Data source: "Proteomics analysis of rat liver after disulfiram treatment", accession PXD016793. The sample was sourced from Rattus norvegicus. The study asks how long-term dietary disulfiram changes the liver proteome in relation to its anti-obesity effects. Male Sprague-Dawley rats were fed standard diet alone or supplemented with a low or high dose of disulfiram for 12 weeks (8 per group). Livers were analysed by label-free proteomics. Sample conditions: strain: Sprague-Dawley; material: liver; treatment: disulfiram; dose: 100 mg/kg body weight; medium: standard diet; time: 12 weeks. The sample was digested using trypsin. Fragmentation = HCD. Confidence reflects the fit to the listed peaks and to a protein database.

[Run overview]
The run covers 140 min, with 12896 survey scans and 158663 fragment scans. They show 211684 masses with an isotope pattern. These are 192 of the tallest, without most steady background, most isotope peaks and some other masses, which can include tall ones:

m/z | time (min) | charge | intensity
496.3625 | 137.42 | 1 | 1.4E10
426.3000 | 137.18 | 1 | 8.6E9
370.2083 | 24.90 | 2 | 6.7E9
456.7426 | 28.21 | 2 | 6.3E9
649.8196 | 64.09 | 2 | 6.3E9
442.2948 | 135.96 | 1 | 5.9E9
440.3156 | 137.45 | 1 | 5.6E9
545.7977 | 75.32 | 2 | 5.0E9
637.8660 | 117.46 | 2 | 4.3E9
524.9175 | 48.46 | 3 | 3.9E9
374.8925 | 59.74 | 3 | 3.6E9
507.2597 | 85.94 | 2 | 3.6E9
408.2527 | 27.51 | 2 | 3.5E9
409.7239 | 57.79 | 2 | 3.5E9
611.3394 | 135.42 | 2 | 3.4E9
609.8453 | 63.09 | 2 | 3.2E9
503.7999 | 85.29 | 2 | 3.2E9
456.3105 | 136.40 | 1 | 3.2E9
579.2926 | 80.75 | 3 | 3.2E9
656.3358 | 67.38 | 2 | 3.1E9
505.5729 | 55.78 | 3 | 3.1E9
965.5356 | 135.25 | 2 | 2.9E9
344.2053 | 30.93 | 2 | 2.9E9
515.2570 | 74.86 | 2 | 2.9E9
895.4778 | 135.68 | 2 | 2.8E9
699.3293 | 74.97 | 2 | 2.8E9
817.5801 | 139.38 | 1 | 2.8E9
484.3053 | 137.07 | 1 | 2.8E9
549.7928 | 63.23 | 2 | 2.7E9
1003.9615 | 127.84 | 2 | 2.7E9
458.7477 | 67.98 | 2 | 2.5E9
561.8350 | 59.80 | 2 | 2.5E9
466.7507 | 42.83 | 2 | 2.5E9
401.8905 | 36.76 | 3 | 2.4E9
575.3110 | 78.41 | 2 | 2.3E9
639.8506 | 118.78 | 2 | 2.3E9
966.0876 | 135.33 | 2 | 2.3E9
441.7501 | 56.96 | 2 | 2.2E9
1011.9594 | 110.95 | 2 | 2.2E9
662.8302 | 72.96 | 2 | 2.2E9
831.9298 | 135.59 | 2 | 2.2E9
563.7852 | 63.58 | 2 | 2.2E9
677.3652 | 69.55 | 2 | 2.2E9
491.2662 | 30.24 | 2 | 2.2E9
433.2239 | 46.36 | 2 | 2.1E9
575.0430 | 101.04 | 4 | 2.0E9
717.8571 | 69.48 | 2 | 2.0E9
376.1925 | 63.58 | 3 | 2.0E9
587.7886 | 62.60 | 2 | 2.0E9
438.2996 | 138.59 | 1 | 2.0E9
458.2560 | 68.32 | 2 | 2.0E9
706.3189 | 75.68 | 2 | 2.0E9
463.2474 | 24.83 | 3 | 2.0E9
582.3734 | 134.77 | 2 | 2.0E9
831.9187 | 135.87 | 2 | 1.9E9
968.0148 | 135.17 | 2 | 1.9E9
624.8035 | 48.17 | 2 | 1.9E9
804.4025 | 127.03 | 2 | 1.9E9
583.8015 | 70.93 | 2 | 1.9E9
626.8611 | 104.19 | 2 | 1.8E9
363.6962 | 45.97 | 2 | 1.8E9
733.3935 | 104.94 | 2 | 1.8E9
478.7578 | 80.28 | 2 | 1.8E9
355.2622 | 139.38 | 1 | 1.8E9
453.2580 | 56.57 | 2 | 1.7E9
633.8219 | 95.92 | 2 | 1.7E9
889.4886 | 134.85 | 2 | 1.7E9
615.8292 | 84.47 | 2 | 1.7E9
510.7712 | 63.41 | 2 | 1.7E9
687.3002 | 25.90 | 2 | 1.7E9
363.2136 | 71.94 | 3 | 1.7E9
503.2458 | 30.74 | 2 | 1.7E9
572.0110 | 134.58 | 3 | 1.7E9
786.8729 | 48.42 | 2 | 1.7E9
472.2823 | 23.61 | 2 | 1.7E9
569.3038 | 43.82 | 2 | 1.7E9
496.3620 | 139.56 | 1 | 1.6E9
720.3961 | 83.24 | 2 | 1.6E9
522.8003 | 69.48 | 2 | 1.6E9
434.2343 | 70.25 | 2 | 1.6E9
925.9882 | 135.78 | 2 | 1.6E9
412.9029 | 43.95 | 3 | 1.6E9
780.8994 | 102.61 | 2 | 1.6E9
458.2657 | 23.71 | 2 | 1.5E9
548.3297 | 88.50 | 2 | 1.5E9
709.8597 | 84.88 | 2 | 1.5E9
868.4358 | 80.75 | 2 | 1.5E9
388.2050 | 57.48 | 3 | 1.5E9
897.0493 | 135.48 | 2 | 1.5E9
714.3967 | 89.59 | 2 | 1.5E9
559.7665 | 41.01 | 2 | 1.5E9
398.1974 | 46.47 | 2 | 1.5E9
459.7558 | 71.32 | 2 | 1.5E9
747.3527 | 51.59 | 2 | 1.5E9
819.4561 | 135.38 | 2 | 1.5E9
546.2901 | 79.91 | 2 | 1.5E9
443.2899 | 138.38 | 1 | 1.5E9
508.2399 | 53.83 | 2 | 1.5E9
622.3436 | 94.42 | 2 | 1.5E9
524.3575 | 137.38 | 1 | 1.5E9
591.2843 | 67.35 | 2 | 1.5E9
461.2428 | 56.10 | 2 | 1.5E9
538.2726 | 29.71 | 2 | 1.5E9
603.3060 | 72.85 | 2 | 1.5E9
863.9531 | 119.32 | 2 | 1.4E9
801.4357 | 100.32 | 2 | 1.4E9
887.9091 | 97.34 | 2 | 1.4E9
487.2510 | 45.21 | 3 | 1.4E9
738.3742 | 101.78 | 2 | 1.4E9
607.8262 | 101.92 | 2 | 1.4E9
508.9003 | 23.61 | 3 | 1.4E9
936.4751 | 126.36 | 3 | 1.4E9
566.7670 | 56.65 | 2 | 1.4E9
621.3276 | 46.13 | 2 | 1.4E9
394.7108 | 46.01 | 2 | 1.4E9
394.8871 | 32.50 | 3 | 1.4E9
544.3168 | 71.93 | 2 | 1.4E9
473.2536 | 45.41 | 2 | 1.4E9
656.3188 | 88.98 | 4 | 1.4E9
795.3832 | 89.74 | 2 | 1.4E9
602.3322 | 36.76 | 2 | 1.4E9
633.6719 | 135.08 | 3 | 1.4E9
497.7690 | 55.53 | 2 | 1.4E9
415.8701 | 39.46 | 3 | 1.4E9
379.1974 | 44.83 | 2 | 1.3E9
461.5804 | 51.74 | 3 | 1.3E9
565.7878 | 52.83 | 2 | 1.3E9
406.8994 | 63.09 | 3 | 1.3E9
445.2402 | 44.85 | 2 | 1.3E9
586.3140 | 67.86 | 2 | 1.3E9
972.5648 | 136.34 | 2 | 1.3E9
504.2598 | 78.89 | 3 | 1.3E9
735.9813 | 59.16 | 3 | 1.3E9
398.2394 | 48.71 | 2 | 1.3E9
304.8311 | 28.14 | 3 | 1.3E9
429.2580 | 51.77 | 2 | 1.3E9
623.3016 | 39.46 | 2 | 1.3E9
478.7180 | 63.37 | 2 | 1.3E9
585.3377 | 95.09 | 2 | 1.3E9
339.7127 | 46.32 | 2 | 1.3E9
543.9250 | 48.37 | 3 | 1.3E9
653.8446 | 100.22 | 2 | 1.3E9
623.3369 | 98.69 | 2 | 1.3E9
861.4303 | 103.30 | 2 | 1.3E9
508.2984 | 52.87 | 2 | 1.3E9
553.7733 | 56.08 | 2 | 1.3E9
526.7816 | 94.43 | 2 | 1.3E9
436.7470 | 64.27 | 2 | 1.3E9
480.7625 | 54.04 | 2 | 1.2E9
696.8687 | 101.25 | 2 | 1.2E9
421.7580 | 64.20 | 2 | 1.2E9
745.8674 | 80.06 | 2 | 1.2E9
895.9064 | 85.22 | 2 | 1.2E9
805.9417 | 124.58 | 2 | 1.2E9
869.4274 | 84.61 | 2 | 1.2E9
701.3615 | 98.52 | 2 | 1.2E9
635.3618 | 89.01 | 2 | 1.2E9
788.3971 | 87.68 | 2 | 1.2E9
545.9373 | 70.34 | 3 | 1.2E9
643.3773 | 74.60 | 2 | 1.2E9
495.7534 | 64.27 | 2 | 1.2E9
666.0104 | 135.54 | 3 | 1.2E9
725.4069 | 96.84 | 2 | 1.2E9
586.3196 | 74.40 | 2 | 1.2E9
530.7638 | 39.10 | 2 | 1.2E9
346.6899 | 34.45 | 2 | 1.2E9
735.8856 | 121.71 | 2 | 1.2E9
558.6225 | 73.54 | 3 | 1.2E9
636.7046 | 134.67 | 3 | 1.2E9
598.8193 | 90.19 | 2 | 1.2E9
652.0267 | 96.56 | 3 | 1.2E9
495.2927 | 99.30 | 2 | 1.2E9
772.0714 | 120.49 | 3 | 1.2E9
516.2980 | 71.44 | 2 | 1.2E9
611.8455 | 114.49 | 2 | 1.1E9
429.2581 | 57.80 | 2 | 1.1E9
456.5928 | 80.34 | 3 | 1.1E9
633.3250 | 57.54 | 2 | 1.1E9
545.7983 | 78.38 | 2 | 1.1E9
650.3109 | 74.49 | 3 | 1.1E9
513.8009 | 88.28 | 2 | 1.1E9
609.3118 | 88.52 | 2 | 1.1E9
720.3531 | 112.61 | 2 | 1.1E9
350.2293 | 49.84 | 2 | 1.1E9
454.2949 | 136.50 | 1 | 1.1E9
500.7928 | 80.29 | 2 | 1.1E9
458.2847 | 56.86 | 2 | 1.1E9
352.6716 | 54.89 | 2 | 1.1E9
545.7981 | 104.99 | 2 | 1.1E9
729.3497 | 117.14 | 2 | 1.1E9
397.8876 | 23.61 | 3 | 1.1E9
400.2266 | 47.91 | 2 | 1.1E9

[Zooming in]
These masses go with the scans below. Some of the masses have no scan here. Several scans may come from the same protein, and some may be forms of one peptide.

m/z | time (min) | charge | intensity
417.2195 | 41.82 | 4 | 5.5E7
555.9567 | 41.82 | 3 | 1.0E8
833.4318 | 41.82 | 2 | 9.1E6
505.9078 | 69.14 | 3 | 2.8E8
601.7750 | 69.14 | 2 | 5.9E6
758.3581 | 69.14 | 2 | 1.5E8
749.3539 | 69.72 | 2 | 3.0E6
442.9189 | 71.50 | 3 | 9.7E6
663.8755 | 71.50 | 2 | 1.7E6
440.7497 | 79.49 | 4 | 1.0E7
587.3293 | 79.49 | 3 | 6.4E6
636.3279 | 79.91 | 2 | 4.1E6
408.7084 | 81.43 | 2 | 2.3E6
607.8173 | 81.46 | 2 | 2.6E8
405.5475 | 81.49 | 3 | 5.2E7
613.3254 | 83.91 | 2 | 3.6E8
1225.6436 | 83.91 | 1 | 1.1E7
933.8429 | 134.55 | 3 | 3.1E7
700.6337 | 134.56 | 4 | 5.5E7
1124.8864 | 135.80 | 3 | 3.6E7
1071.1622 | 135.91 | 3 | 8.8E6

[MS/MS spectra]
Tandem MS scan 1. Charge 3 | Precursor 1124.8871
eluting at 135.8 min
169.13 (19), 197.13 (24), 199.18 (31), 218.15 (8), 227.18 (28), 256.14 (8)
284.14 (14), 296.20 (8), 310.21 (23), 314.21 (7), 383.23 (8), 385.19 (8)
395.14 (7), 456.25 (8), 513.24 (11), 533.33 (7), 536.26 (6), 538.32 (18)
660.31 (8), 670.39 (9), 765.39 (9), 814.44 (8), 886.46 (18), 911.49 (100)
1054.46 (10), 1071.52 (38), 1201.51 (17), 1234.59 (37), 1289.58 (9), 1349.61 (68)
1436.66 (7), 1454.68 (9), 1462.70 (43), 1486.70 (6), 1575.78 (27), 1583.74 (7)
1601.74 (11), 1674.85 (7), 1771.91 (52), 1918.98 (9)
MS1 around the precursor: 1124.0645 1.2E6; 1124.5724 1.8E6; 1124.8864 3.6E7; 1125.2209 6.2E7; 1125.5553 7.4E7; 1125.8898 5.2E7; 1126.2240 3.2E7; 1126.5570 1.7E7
Likeliest peptide: ILSSPWTQFC(+57.02)SFFPVLIDYC(+57.02)PGSHTTLAK
Confidence: 0.99
Other possibilities: -
Marked peaks: 218.15 y(2), 533.33 y(5), 670.39 y(6), 814.44 y(8), 911.49 y(9), 456.25 y(9)^2, 1071.52 y(10), 536.26 y(10)^2, 1234.59 y(11), 1349.61 y(12), 1462.70 y(13), 1575.78 y(14), 1674.85 y(15), 1771.91 y(16), 886.46 y(16)^2, 1918.98 y(17), 1486.70 y(25)^2, 227.18 b(2), 314.21 b(3), 1454.68 b(12), 1601.74 b(13), 296.20 b(3)-H2O, 383.23 b(4)-H2O, 1436.66 b(12)-H2O, 1583.74 b(13)-H2O, 199.18 a(2), 169.13 internal-PV-CO, 197.13 internal-PV, 256.14 internal-PW-CO, 284.14 internal-PW, 310.21 internal-PVL, 385.19 internal-PWT, 395.14 internal-FC(+57.02)S, 513.24 internal-PWTQ, 538.32 internal-PVLID, 660.31 internal-PWTQF

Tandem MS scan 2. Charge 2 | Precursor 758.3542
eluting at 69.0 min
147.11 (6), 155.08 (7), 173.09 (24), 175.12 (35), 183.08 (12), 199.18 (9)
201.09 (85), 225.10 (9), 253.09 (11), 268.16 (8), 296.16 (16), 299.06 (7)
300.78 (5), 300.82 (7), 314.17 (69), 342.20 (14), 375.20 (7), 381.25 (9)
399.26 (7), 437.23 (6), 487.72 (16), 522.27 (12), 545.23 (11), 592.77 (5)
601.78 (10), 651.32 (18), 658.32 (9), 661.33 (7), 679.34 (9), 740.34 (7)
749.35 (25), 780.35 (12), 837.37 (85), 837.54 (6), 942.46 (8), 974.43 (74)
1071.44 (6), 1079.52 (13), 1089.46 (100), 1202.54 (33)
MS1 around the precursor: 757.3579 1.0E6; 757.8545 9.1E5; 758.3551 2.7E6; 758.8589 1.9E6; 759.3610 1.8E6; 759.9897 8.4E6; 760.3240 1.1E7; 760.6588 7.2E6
Likeliest peptide: EALIDHGEEFAER
Confidence: 0.99
Other possibilities: -
Marked peaks: 175.12 y(1), 375.20 y(3), 522.27 y(4), 780.35 y(6), 837.37 y(7), 974.43 y(8), 487.72 y(8)^2, 1089.46 y(9), 545.23 y(9)^2, 1202.54 y(10), 601.78 y(10)^2, 658.32 y(11)^2, 201.09 b(2), 314.17 b(3), 679.34 b(6), 1071.44 y(9)-H2O, 592.77 y(10)-H2O^2, 183.08 b(2)-H2O, 296.16 b(3)-H2O, 661.33 b(6)-H2O, 173.09 a(2), 749.35 p-H2O^2, 225.10 internal-DH-CO, 253.09 internal-DH, 342.20 internal-LID

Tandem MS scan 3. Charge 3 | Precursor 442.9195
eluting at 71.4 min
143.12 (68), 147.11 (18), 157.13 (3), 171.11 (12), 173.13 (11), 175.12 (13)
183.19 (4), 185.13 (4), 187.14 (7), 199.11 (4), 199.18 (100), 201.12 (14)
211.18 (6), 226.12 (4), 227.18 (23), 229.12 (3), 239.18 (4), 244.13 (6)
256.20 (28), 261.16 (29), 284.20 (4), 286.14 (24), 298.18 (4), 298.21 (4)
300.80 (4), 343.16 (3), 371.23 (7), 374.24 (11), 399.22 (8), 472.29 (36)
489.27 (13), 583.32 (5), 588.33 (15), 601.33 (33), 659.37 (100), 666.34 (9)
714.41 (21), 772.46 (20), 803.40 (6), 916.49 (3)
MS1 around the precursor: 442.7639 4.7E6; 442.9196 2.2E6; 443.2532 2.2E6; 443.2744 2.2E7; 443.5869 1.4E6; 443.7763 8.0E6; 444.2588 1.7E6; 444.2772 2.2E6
Likeliest peptide: PTVILHGYEAVK
Confidence: 0.80
Other possibilities: -
Marked peaks: 147.11 y(1), 666.34 y(6), 803.40 y(7), 916.49 y(8), 199.11 b(2), 298.18 b(3), 171.11 a(2)

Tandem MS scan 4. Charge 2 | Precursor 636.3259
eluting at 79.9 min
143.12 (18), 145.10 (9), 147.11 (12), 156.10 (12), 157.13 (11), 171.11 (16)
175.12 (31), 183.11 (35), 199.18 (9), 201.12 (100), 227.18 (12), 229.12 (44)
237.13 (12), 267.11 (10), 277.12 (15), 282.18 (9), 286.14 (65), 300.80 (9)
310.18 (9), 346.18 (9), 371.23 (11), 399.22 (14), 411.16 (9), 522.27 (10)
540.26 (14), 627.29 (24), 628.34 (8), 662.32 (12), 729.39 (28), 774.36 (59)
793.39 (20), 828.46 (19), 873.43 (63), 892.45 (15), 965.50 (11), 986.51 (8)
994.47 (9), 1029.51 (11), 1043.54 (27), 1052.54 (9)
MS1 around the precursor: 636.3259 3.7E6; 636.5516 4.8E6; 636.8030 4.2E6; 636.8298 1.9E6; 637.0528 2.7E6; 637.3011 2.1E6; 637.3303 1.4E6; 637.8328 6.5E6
Likeliest peptide: DLGIVFSH(+57.02)GNR
Confidence: 0.75
Other possibilities: -
Marked peaks: 175.12 y(1), 346.18 y(3), 540.26 y(4), 627.29 y(5), 774.36 y(6), 873.43 y(7), 986.51 y(8), 1043.54 y(9), 522.27 y(9)^2, 229.12 b(2), 286.14 b(3), 399.22 b(4), 201.12 a(2), 371.23 a(4), 143.12 internal-LG-CO, 171.11 internal-LG

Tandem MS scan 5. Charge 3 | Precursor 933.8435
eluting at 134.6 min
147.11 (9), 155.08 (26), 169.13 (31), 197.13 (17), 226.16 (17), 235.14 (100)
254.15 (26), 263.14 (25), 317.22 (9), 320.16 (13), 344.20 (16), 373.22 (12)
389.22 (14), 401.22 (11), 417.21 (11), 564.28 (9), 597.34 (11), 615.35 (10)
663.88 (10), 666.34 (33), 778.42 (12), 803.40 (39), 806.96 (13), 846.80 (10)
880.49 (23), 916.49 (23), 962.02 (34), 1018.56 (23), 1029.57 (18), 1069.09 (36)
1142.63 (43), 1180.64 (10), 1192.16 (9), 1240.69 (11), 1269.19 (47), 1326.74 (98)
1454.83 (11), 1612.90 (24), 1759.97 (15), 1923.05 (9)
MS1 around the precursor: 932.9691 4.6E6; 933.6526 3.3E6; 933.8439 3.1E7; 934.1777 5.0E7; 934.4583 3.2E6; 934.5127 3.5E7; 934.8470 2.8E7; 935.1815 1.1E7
Likeliest peptide: VYGPVFTLYFGTKPTVILHGYEAVK
Confidence: 0.99
Other possibilities: -
Marked peaks: 147.11 y(1), 317.22 y(3), 666.34 y(6), 803.40 y(7), 916.49 y(8), 1029.57 y(9), 615.35 y(11)^2, 1326.74 y(12), 663.88 y(12)^2, 1454.83 y(13), 1612.90 y(15), 806.96 y(15)^2, 1759.97 y(16), 880.49 y(16)^2, 1923.05 y(17), 962.02 y(17)^2, 1018.56 y(18)^2, 1069.09 y(19)^2, 1142.63 y(20)^2, 1192.16 y(21)^2, 1240.69 y(22)^2, 1269.19 y(23)^2, 263.14 b(2), 320.16 b(3), 417.21 b(4), 235.14 a(2), 389.22 a(4), 155.08 internal-GP, 169.13 internal-PV-CO, 197.13 internal-PV, 226.16 internal-KP, 254.15 internal-GPV, 344.20 internal-PVF, 401.22 internal-GPVF

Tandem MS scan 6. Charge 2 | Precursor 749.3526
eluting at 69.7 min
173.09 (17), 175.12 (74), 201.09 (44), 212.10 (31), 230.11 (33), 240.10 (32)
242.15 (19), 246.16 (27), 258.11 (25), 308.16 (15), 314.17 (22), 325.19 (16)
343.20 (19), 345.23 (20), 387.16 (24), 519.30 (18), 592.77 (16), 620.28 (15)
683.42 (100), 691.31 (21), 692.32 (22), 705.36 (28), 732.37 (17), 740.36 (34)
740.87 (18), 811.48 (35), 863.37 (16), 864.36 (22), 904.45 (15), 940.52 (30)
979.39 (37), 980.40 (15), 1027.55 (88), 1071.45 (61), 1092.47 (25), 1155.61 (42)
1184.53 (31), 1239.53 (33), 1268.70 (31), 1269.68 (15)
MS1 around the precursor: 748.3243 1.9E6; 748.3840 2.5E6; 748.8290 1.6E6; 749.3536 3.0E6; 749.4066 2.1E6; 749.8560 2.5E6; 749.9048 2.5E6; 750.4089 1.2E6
Likeliest peptide: EALID(-18.01)HGEEFAER
Confidence: 0.20
Other possibilities: EALIDHGE(-18.01)EFAER (confidence 0.05); EALIDHGEE(-18.01)FAER (confidence 0.05); EALIDHGEEFAE(-18.01)R (confidence 0.05)
Marked peaks, taking the likeliest candidate: 175.12 y(1), 1071.45 y(9), 1184.53 y(10), 592.77 y(10)^2, 201.09 b(2), 314.17 b(3), 173.09 a(2)

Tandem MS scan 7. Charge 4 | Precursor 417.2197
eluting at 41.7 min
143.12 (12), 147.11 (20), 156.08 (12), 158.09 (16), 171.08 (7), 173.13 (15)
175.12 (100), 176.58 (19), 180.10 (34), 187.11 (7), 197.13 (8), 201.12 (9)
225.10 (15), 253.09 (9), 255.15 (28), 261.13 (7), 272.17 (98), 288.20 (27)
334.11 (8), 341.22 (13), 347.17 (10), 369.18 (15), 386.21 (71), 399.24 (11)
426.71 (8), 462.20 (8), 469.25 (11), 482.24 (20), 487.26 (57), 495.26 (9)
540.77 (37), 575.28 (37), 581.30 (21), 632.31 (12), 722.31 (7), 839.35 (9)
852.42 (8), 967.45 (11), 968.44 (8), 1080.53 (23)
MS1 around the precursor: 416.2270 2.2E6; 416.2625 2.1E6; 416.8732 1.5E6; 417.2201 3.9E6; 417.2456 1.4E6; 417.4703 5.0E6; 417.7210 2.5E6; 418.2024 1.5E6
Likeliest peptide: IKEHQESLDVTNPR
Confidence: 0.90
Other possibilities: -
Marked peaks: 175.12 y(1), 272.17 y(2), 386.21 y(3), 487.26 y(4), 852.42 b(7), 426.71 b(7)^2, 1080.53 b(9), 540.77 b(9)^2, 158.09 y(1)-NH3, 255.15 y(2)-NH3, 369.18 y(3)-NH3, 469.25 y(4)-H2O, 581.30 b(10)-H2O^2, 173.13 internal-SL-CO, 201.12 internal-SL

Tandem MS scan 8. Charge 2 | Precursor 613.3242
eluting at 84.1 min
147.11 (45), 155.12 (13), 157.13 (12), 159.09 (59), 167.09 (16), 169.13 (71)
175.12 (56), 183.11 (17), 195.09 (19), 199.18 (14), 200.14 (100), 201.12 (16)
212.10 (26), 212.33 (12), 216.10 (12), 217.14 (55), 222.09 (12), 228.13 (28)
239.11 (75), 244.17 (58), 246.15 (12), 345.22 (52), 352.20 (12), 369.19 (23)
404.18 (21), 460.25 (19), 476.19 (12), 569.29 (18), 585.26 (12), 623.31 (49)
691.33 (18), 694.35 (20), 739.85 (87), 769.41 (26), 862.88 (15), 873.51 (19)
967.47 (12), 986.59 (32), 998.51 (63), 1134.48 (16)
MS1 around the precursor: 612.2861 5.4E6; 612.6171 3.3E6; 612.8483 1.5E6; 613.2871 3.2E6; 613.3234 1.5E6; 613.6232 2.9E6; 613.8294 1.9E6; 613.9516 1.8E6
Likeliest peptide: NITQSLTSFSK
Confidence: 0.90
Other possibilities: -
Marked peaks: 147.11 y(1), 569.29 y(5), 769.41 y(7), 998.51 y(9), 228.13 b(2), 200.14 a(2)

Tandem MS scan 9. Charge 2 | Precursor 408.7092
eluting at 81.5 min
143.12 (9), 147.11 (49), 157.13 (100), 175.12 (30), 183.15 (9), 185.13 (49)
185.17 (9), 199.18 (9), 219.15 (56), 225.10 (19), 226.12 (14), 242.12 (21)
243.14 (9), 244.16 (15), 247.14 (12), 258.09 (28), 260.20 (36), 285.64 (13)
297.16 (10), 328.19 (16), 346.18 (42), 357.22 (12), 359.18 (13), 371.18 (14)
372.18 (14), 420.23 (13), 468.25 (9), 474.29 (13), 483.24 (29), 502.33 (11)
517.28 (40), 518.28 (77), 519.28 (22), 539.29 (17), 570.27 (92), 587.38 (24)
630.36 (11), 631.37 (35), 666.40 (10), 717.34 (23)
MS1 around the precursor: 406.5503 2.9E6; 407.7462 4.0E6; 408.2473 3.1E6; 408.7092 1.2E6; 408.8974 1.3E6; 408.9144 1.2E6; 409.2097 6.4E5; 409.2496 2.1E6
Likeliest peptide: VFSHGNR
Confidence: 0.98
Other possibilities: -
Marked peaks: 175.12 y(1), 346.18 y(3), 483.24 y(4), 242.12 y(4)^2, 570.27 y(5), 285.64 y(5)^2, 717.34 y(6), 359.18 y(6)^2, 247.14 b(2), 219.15 a(2)

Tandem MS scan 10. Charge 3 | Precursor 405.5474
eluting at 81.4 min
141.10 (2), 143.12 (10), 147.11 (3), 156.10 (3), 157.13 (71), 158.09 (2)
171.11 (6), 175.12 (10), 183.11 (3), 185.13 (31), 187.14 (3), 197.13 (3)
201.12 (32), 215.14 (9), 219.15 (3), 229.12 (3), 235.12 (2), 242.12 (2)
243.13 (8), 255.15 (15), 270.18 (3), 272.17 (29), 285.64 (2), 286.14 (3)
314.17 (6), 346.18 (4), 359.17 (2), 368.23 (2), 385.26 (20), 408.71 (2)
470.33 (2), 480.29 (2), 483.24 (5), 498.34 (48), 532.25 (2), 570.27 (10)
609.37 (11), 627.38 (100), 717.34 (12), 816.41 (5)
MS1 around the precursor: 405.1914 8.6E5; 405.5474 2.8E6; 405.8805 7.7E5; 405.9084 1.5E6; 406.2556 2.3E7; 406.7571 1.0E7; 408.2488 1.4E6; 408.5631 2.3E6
Against scan 9, this peptide measures about 398.22 Da heavier. The peaks in common include that scan's y(1), y(3), y(4), y(4)^2, y(5), y(5)^2, y(6) and y(6)^2.
Likeliest peptide: DLGIVFSHGNR
Confidence: 0.99
Other possibilities: -
Marked peaks: 175.12 y(1), 346.18 y(3), 483.24 y(4), 242.12 y(4)^2, 570.27 y(5), 285.64 y(5)^2, 717.34 y(6), 359.17 y(6)^2, 816.41 y(7), 408.71 y(7)^2, 229.12 b(2), 286.14 b(3), 158.09 y(1)-NH3, 201.12 a(2)

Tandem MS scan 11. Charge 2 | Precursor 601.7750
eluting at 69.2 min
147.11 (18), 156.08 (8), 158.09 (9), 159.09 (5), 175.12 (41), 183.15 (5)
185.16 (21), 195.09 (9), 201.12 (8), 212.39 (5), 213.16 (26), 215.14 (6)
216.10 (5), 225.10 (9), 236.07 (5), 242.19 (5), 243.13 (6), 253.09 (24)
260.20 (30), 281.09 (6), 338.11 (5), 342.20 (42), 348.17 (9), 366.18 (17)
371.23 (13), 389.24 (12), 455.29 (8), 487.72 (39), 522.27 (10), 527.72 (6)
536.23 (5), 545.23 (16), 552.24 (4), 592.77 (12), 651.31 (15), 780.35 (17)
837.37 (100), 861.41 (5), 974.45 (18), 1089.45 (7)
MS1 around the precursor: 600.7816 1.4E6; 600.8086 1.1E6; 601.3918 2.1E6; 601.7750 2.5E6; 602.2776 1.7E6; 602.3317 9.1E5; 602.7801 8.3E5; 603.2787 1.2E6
Relative to scan 2, the neutral mass is about 313.16 Da lighter. The two peak together, so the shorter may have broken off the longer in the ion source. The peaks in common include scan 2's y(1), y(4), y(6), y(7), y(8)^2, y(9) and y(9)^2. Moved by the same mass: that scan's b(6) to 366.18 (b(3) here).
Likeliest peptide: IDHGEEFAER
Confidence: 0.99
Other possibilities: -
Marked peaks: 175.12 y(1), 522.27 y(4), 651.31 y(5), 780.35 y(6), 837.37 y(7), 487.72 y(8)^2, 1089.45 y(9), 545.23 y(9)^2, 366.18 b(3), 552.24 b(5), 158.09 y(1)-NH3, 536.23 y(9)-H2O^2, 348.17 b(3)-H2O, 201.12 a(2), 592.77 p-H2O^2, 195.09 internal-HG, 225.10 internal-DH-CO, 253.09 internal-DH

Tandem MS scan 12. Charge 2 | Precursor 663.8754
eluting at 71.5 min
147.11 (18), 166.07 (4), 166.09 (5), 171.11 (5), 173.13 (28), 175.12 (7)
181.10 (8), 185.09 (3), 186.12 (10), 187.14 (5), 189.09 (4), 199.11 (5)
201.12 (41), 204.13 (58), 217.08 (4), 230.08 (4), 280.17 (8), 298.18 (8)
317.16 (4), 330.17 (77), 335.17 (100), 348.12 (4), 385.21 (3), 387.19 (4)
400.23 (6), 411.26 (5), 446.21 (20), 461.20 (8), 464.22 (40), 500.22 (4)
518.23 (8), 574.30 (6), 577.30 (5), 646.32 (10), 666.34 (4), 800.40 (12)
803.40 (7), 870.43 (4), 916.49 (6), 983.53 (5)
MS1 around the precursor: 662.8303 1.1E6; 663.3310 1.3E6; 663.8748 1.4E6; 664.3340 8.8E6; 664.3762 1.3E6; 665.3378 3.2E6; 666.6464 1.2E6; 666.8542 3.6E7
Against scan 5, this peptide measures about 1472.77 Da lighter. Shared peaks include that scan's y(1), y(6), y(7) and y(8).
Likeliest peptide: PTVILHGYEAVK
Confidence: 0.85
Other possibilities: -
Marked peaks: 147.11 y(1), 666.34 y(6), 803.40 y(7), 916.49 y(8), 199.11 b(2), 298.18 b(3), 411.26 b(4), 181.10 b(2)-H2O, 280.17 b(3)-H2O, 171.11 a(2)

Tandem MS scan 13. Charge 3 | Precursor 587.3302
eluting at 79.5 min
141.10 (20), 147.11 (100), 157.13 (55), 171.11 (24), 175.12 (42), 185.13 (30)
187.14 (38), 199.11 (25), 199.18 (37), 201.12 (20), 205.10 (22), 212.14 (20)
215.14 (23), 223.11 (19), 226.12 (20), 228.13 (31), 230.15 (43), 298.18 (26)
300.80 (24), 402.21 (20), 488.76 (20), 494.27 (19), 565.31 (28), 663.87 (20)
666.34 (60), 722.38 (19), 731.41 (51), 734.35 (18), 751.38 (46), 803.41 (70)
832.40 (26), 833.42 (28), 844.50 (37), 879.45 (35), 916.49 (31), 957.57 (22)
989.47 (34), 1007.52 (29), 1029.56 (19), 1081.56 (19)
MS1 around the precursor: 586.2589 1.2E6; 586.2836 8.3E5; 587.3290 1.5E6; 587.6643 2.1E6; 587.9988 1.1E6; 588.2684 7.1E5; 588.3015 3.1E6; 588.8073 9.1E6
Against scan 12, this peptide measures about 433.23 Da heavier. The peaks in common include scan 12's y(1), y(6), y(7) and y(8). Moved by the same mass: that scan's b(3) to 731.41 (b(7) here), b(4) to 844.50 (b(8) here).
Likeliest peptide: FGTKPTVILHGYEAVK
Confidence: 0.99
Other possibilities: -
Marked peaks: 147.11 y(1), 666.34 y(6), 803.41 y(7), 402.21 y(7)^2, 916.49 y(8), 1029.56 y(9), 663.87 y(12)^2, 205.10 b(2), 731.41 b(7), 844.50 b(8), 957.57 b(9), 722.38 b(13)^2, 298.18 internal-PTV

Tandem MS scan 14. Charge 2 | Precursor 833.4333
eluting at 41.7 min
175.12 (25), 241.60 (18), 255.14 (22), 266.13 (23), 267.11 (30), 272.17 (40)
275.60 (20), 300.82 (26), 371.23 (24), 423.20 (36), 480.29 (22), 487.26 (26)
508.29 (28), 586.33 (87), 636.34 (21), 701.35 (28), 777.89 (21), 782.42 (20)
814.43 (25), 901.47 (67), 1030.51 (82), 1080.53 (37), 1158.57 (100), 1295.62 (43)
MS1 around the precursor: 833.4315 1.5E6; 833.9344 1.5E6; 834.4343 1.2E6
The same neutral mass as scan 7, at another charge and at about the same time. The peaks in common include scan 7's b(9), y(1), y(2) and y(4).
Likeliest peptide: IKEHQESLDVTNPR
Confidence: 0.99
Other possibilities: -
Marked peaks: 175.12 y(1), 272.17 y(2), 487.26 y(4), 586.33 y(5), 701.35 y(6), 814.43 y(7), 901.47 y(8), 1030.51 y(9), 1158.57 y(10), 1295.62 y(11), 371.23 b(3), 508.29 b(4), 636.34 b(5), 1080.53 b(9), 255.14 y(2)-NH3, 480.29 a(4), 267.11 internal-EH

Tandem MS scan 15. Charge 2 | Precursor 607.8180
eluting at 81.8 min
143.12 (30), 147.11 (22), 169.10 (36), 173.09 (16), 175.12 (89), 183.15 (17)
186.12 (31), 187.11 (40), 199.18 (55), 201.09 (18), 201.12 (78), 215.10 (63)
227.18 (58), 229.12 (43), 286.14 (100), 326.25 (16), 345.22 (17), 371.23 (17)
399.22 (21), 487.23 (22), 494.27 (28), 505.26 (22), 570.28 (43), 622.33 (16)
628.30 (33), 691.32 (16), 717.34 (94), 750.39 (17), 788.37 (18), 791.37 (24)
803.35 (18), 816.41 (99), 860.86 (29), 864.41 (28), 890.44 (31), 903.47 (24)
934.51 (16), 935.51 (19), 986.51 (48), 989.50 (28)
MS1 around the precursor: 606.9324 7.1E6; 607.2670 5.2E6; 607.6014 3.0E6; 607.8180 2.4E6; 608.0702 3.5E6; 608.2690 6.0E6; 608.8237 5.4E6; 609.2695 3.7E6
The same neutral mass as scan 10, in a different charge state and at about the same time. Shared peaks include that scan's b(2), b(3), y(1), y(5), y(6) and y(7).
Likeliest peptide: DLGIVFSHGNR
Confidence: 0.99
Other possibilities: -
Marked peaks: 175.12 y(1), 570.28 y(5), 717.34 y(6), 816.41 y(7), 986.51 y(9), 229.12 b(2), 286.14 b(3), 399.22 b(4), 201.12 a(2), 371.23 a(4)

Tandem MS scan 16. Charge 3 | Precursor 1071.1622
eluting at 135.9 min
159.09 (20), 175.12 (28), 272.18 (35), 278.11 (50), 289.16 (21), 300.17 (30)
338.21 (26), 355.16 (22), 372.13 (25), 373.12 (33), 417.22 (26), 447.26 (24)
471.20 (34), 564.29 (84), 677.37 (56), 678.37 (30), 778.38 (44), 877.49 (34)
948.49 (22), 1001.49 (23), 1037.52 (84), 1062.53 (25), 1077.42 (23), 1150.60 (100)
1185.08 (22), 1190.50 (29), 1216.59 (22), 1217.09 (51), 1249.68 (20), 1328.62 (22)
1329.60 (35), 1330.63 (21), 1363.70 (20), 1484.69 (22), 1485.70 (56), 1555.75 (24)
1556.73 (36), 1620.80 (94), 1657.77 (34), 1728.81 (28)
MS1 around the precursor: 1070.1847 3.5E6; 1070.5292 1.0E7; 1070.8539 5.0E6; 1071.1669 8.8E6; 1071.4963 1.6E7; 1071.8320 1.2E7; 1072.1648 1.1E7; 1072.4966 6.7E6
Likeliest peptide: TNGSPC(+57.02)DPTFILGC(+57.02)APC(+57.02)NVIC(+57.02)SIIFQNR
Confidence: 0.90
Other possibilities: -
Marked peaks: 175.12 y(1), 289.16 y(2), 417.22 y(3), 564.29 y(4), 677.37 y(5), 877.49 y(7), 1037.52 y(8), 1150.60 y(9), 1249.68 y(10), 1363.70 y(11), 1620.80 y(13), 1077.42 b(10), 1190.50 b(11), 372.13 internal-PC(+57.02)N, 373.12 internal-PC(+57.02)D, 471.20 internal-PC(+57.02)NV

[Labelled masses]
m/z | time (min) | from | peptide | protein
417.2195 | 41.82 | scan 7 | IKEHQESLDVTNPR | Cyp2c6
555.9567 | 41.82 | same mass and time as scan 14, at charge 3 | IKEHQESLDVTNPR | Cyp2c6
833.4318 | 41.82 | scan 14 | IKEHQESLDVTNPR | Cyp2c6
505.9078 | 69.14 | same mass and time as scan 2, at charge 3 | EALIDHGEEFAER | Cyp2c6
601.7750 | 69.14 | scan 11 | IDHGEEFAER | Cyp2c6
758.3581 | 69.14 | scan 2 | EALIDHGEEFAER | Cyp2c6
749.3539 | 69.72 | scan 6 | EALID(-18.01)HGEEFAER (only a guess) | Cyp2c6, if the peptide is right
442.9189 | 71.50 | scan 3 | PTVILHGYEAVK (uncertain) | Cyp2c6, if the peptide is right
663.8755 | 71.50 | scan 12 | PTVILHGYEAVK | Cyp2c6
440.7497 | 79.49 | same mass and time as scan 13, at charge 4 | FGTKPTVILHGYEAVK | Cyp2c6
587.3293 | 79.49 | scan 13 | FGTKPTVILHGYEAVK | Cyp2c6
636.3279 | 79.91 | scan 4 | DLGIVFSH(+57.02)GNR (uncertain) | Cyp2c6, if the peptide is right
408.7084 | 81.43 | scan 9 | VFSHGNR | Cyp2c6
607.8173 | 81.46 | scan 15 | DLGIVFSHGNR | Cyp2c6
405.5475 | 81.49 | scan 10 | DLGIVFSHGNR | Cyp2c6
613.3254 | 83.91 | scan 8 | NITQSLTSFSK | Cyp2c6
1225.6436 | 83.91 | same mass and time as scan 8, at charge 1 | NITQSLTSFSK | Cyp2c6
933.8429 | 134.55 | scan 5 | VYGPVFTLYFGTKPTVILHGYEAVK | Cyp2c6
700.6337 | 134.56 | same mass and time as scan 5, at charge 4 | VYGPVFTLYFGTKPTVILHGYEAVK | Cyp2c6
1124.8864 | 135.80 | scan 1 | ILSSPWTQFC(+57.02)SFFPVLIDYC(+57.02)PGSHTTLAK | Cyp2c6
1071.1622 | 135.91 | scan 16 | TNGSPC(+57.02)DPTFILGC(+57.02)APC(+57.02)NVIC(+57.02)SIIFQNR | Cyp2c6

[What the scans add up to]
- Scans 1, 2, 5, 7, 8, 9, 10, 11, 12, 13, 14, 15 and 16: 11 peptides of Cytochrome P450 2C6 (Cyp2c6, P05178). These scans cover residues 49-97, 109-119, 159-186, 207-235 and 248-261 of its 490 residues. Scans 3, 4 and 6 may belong here too.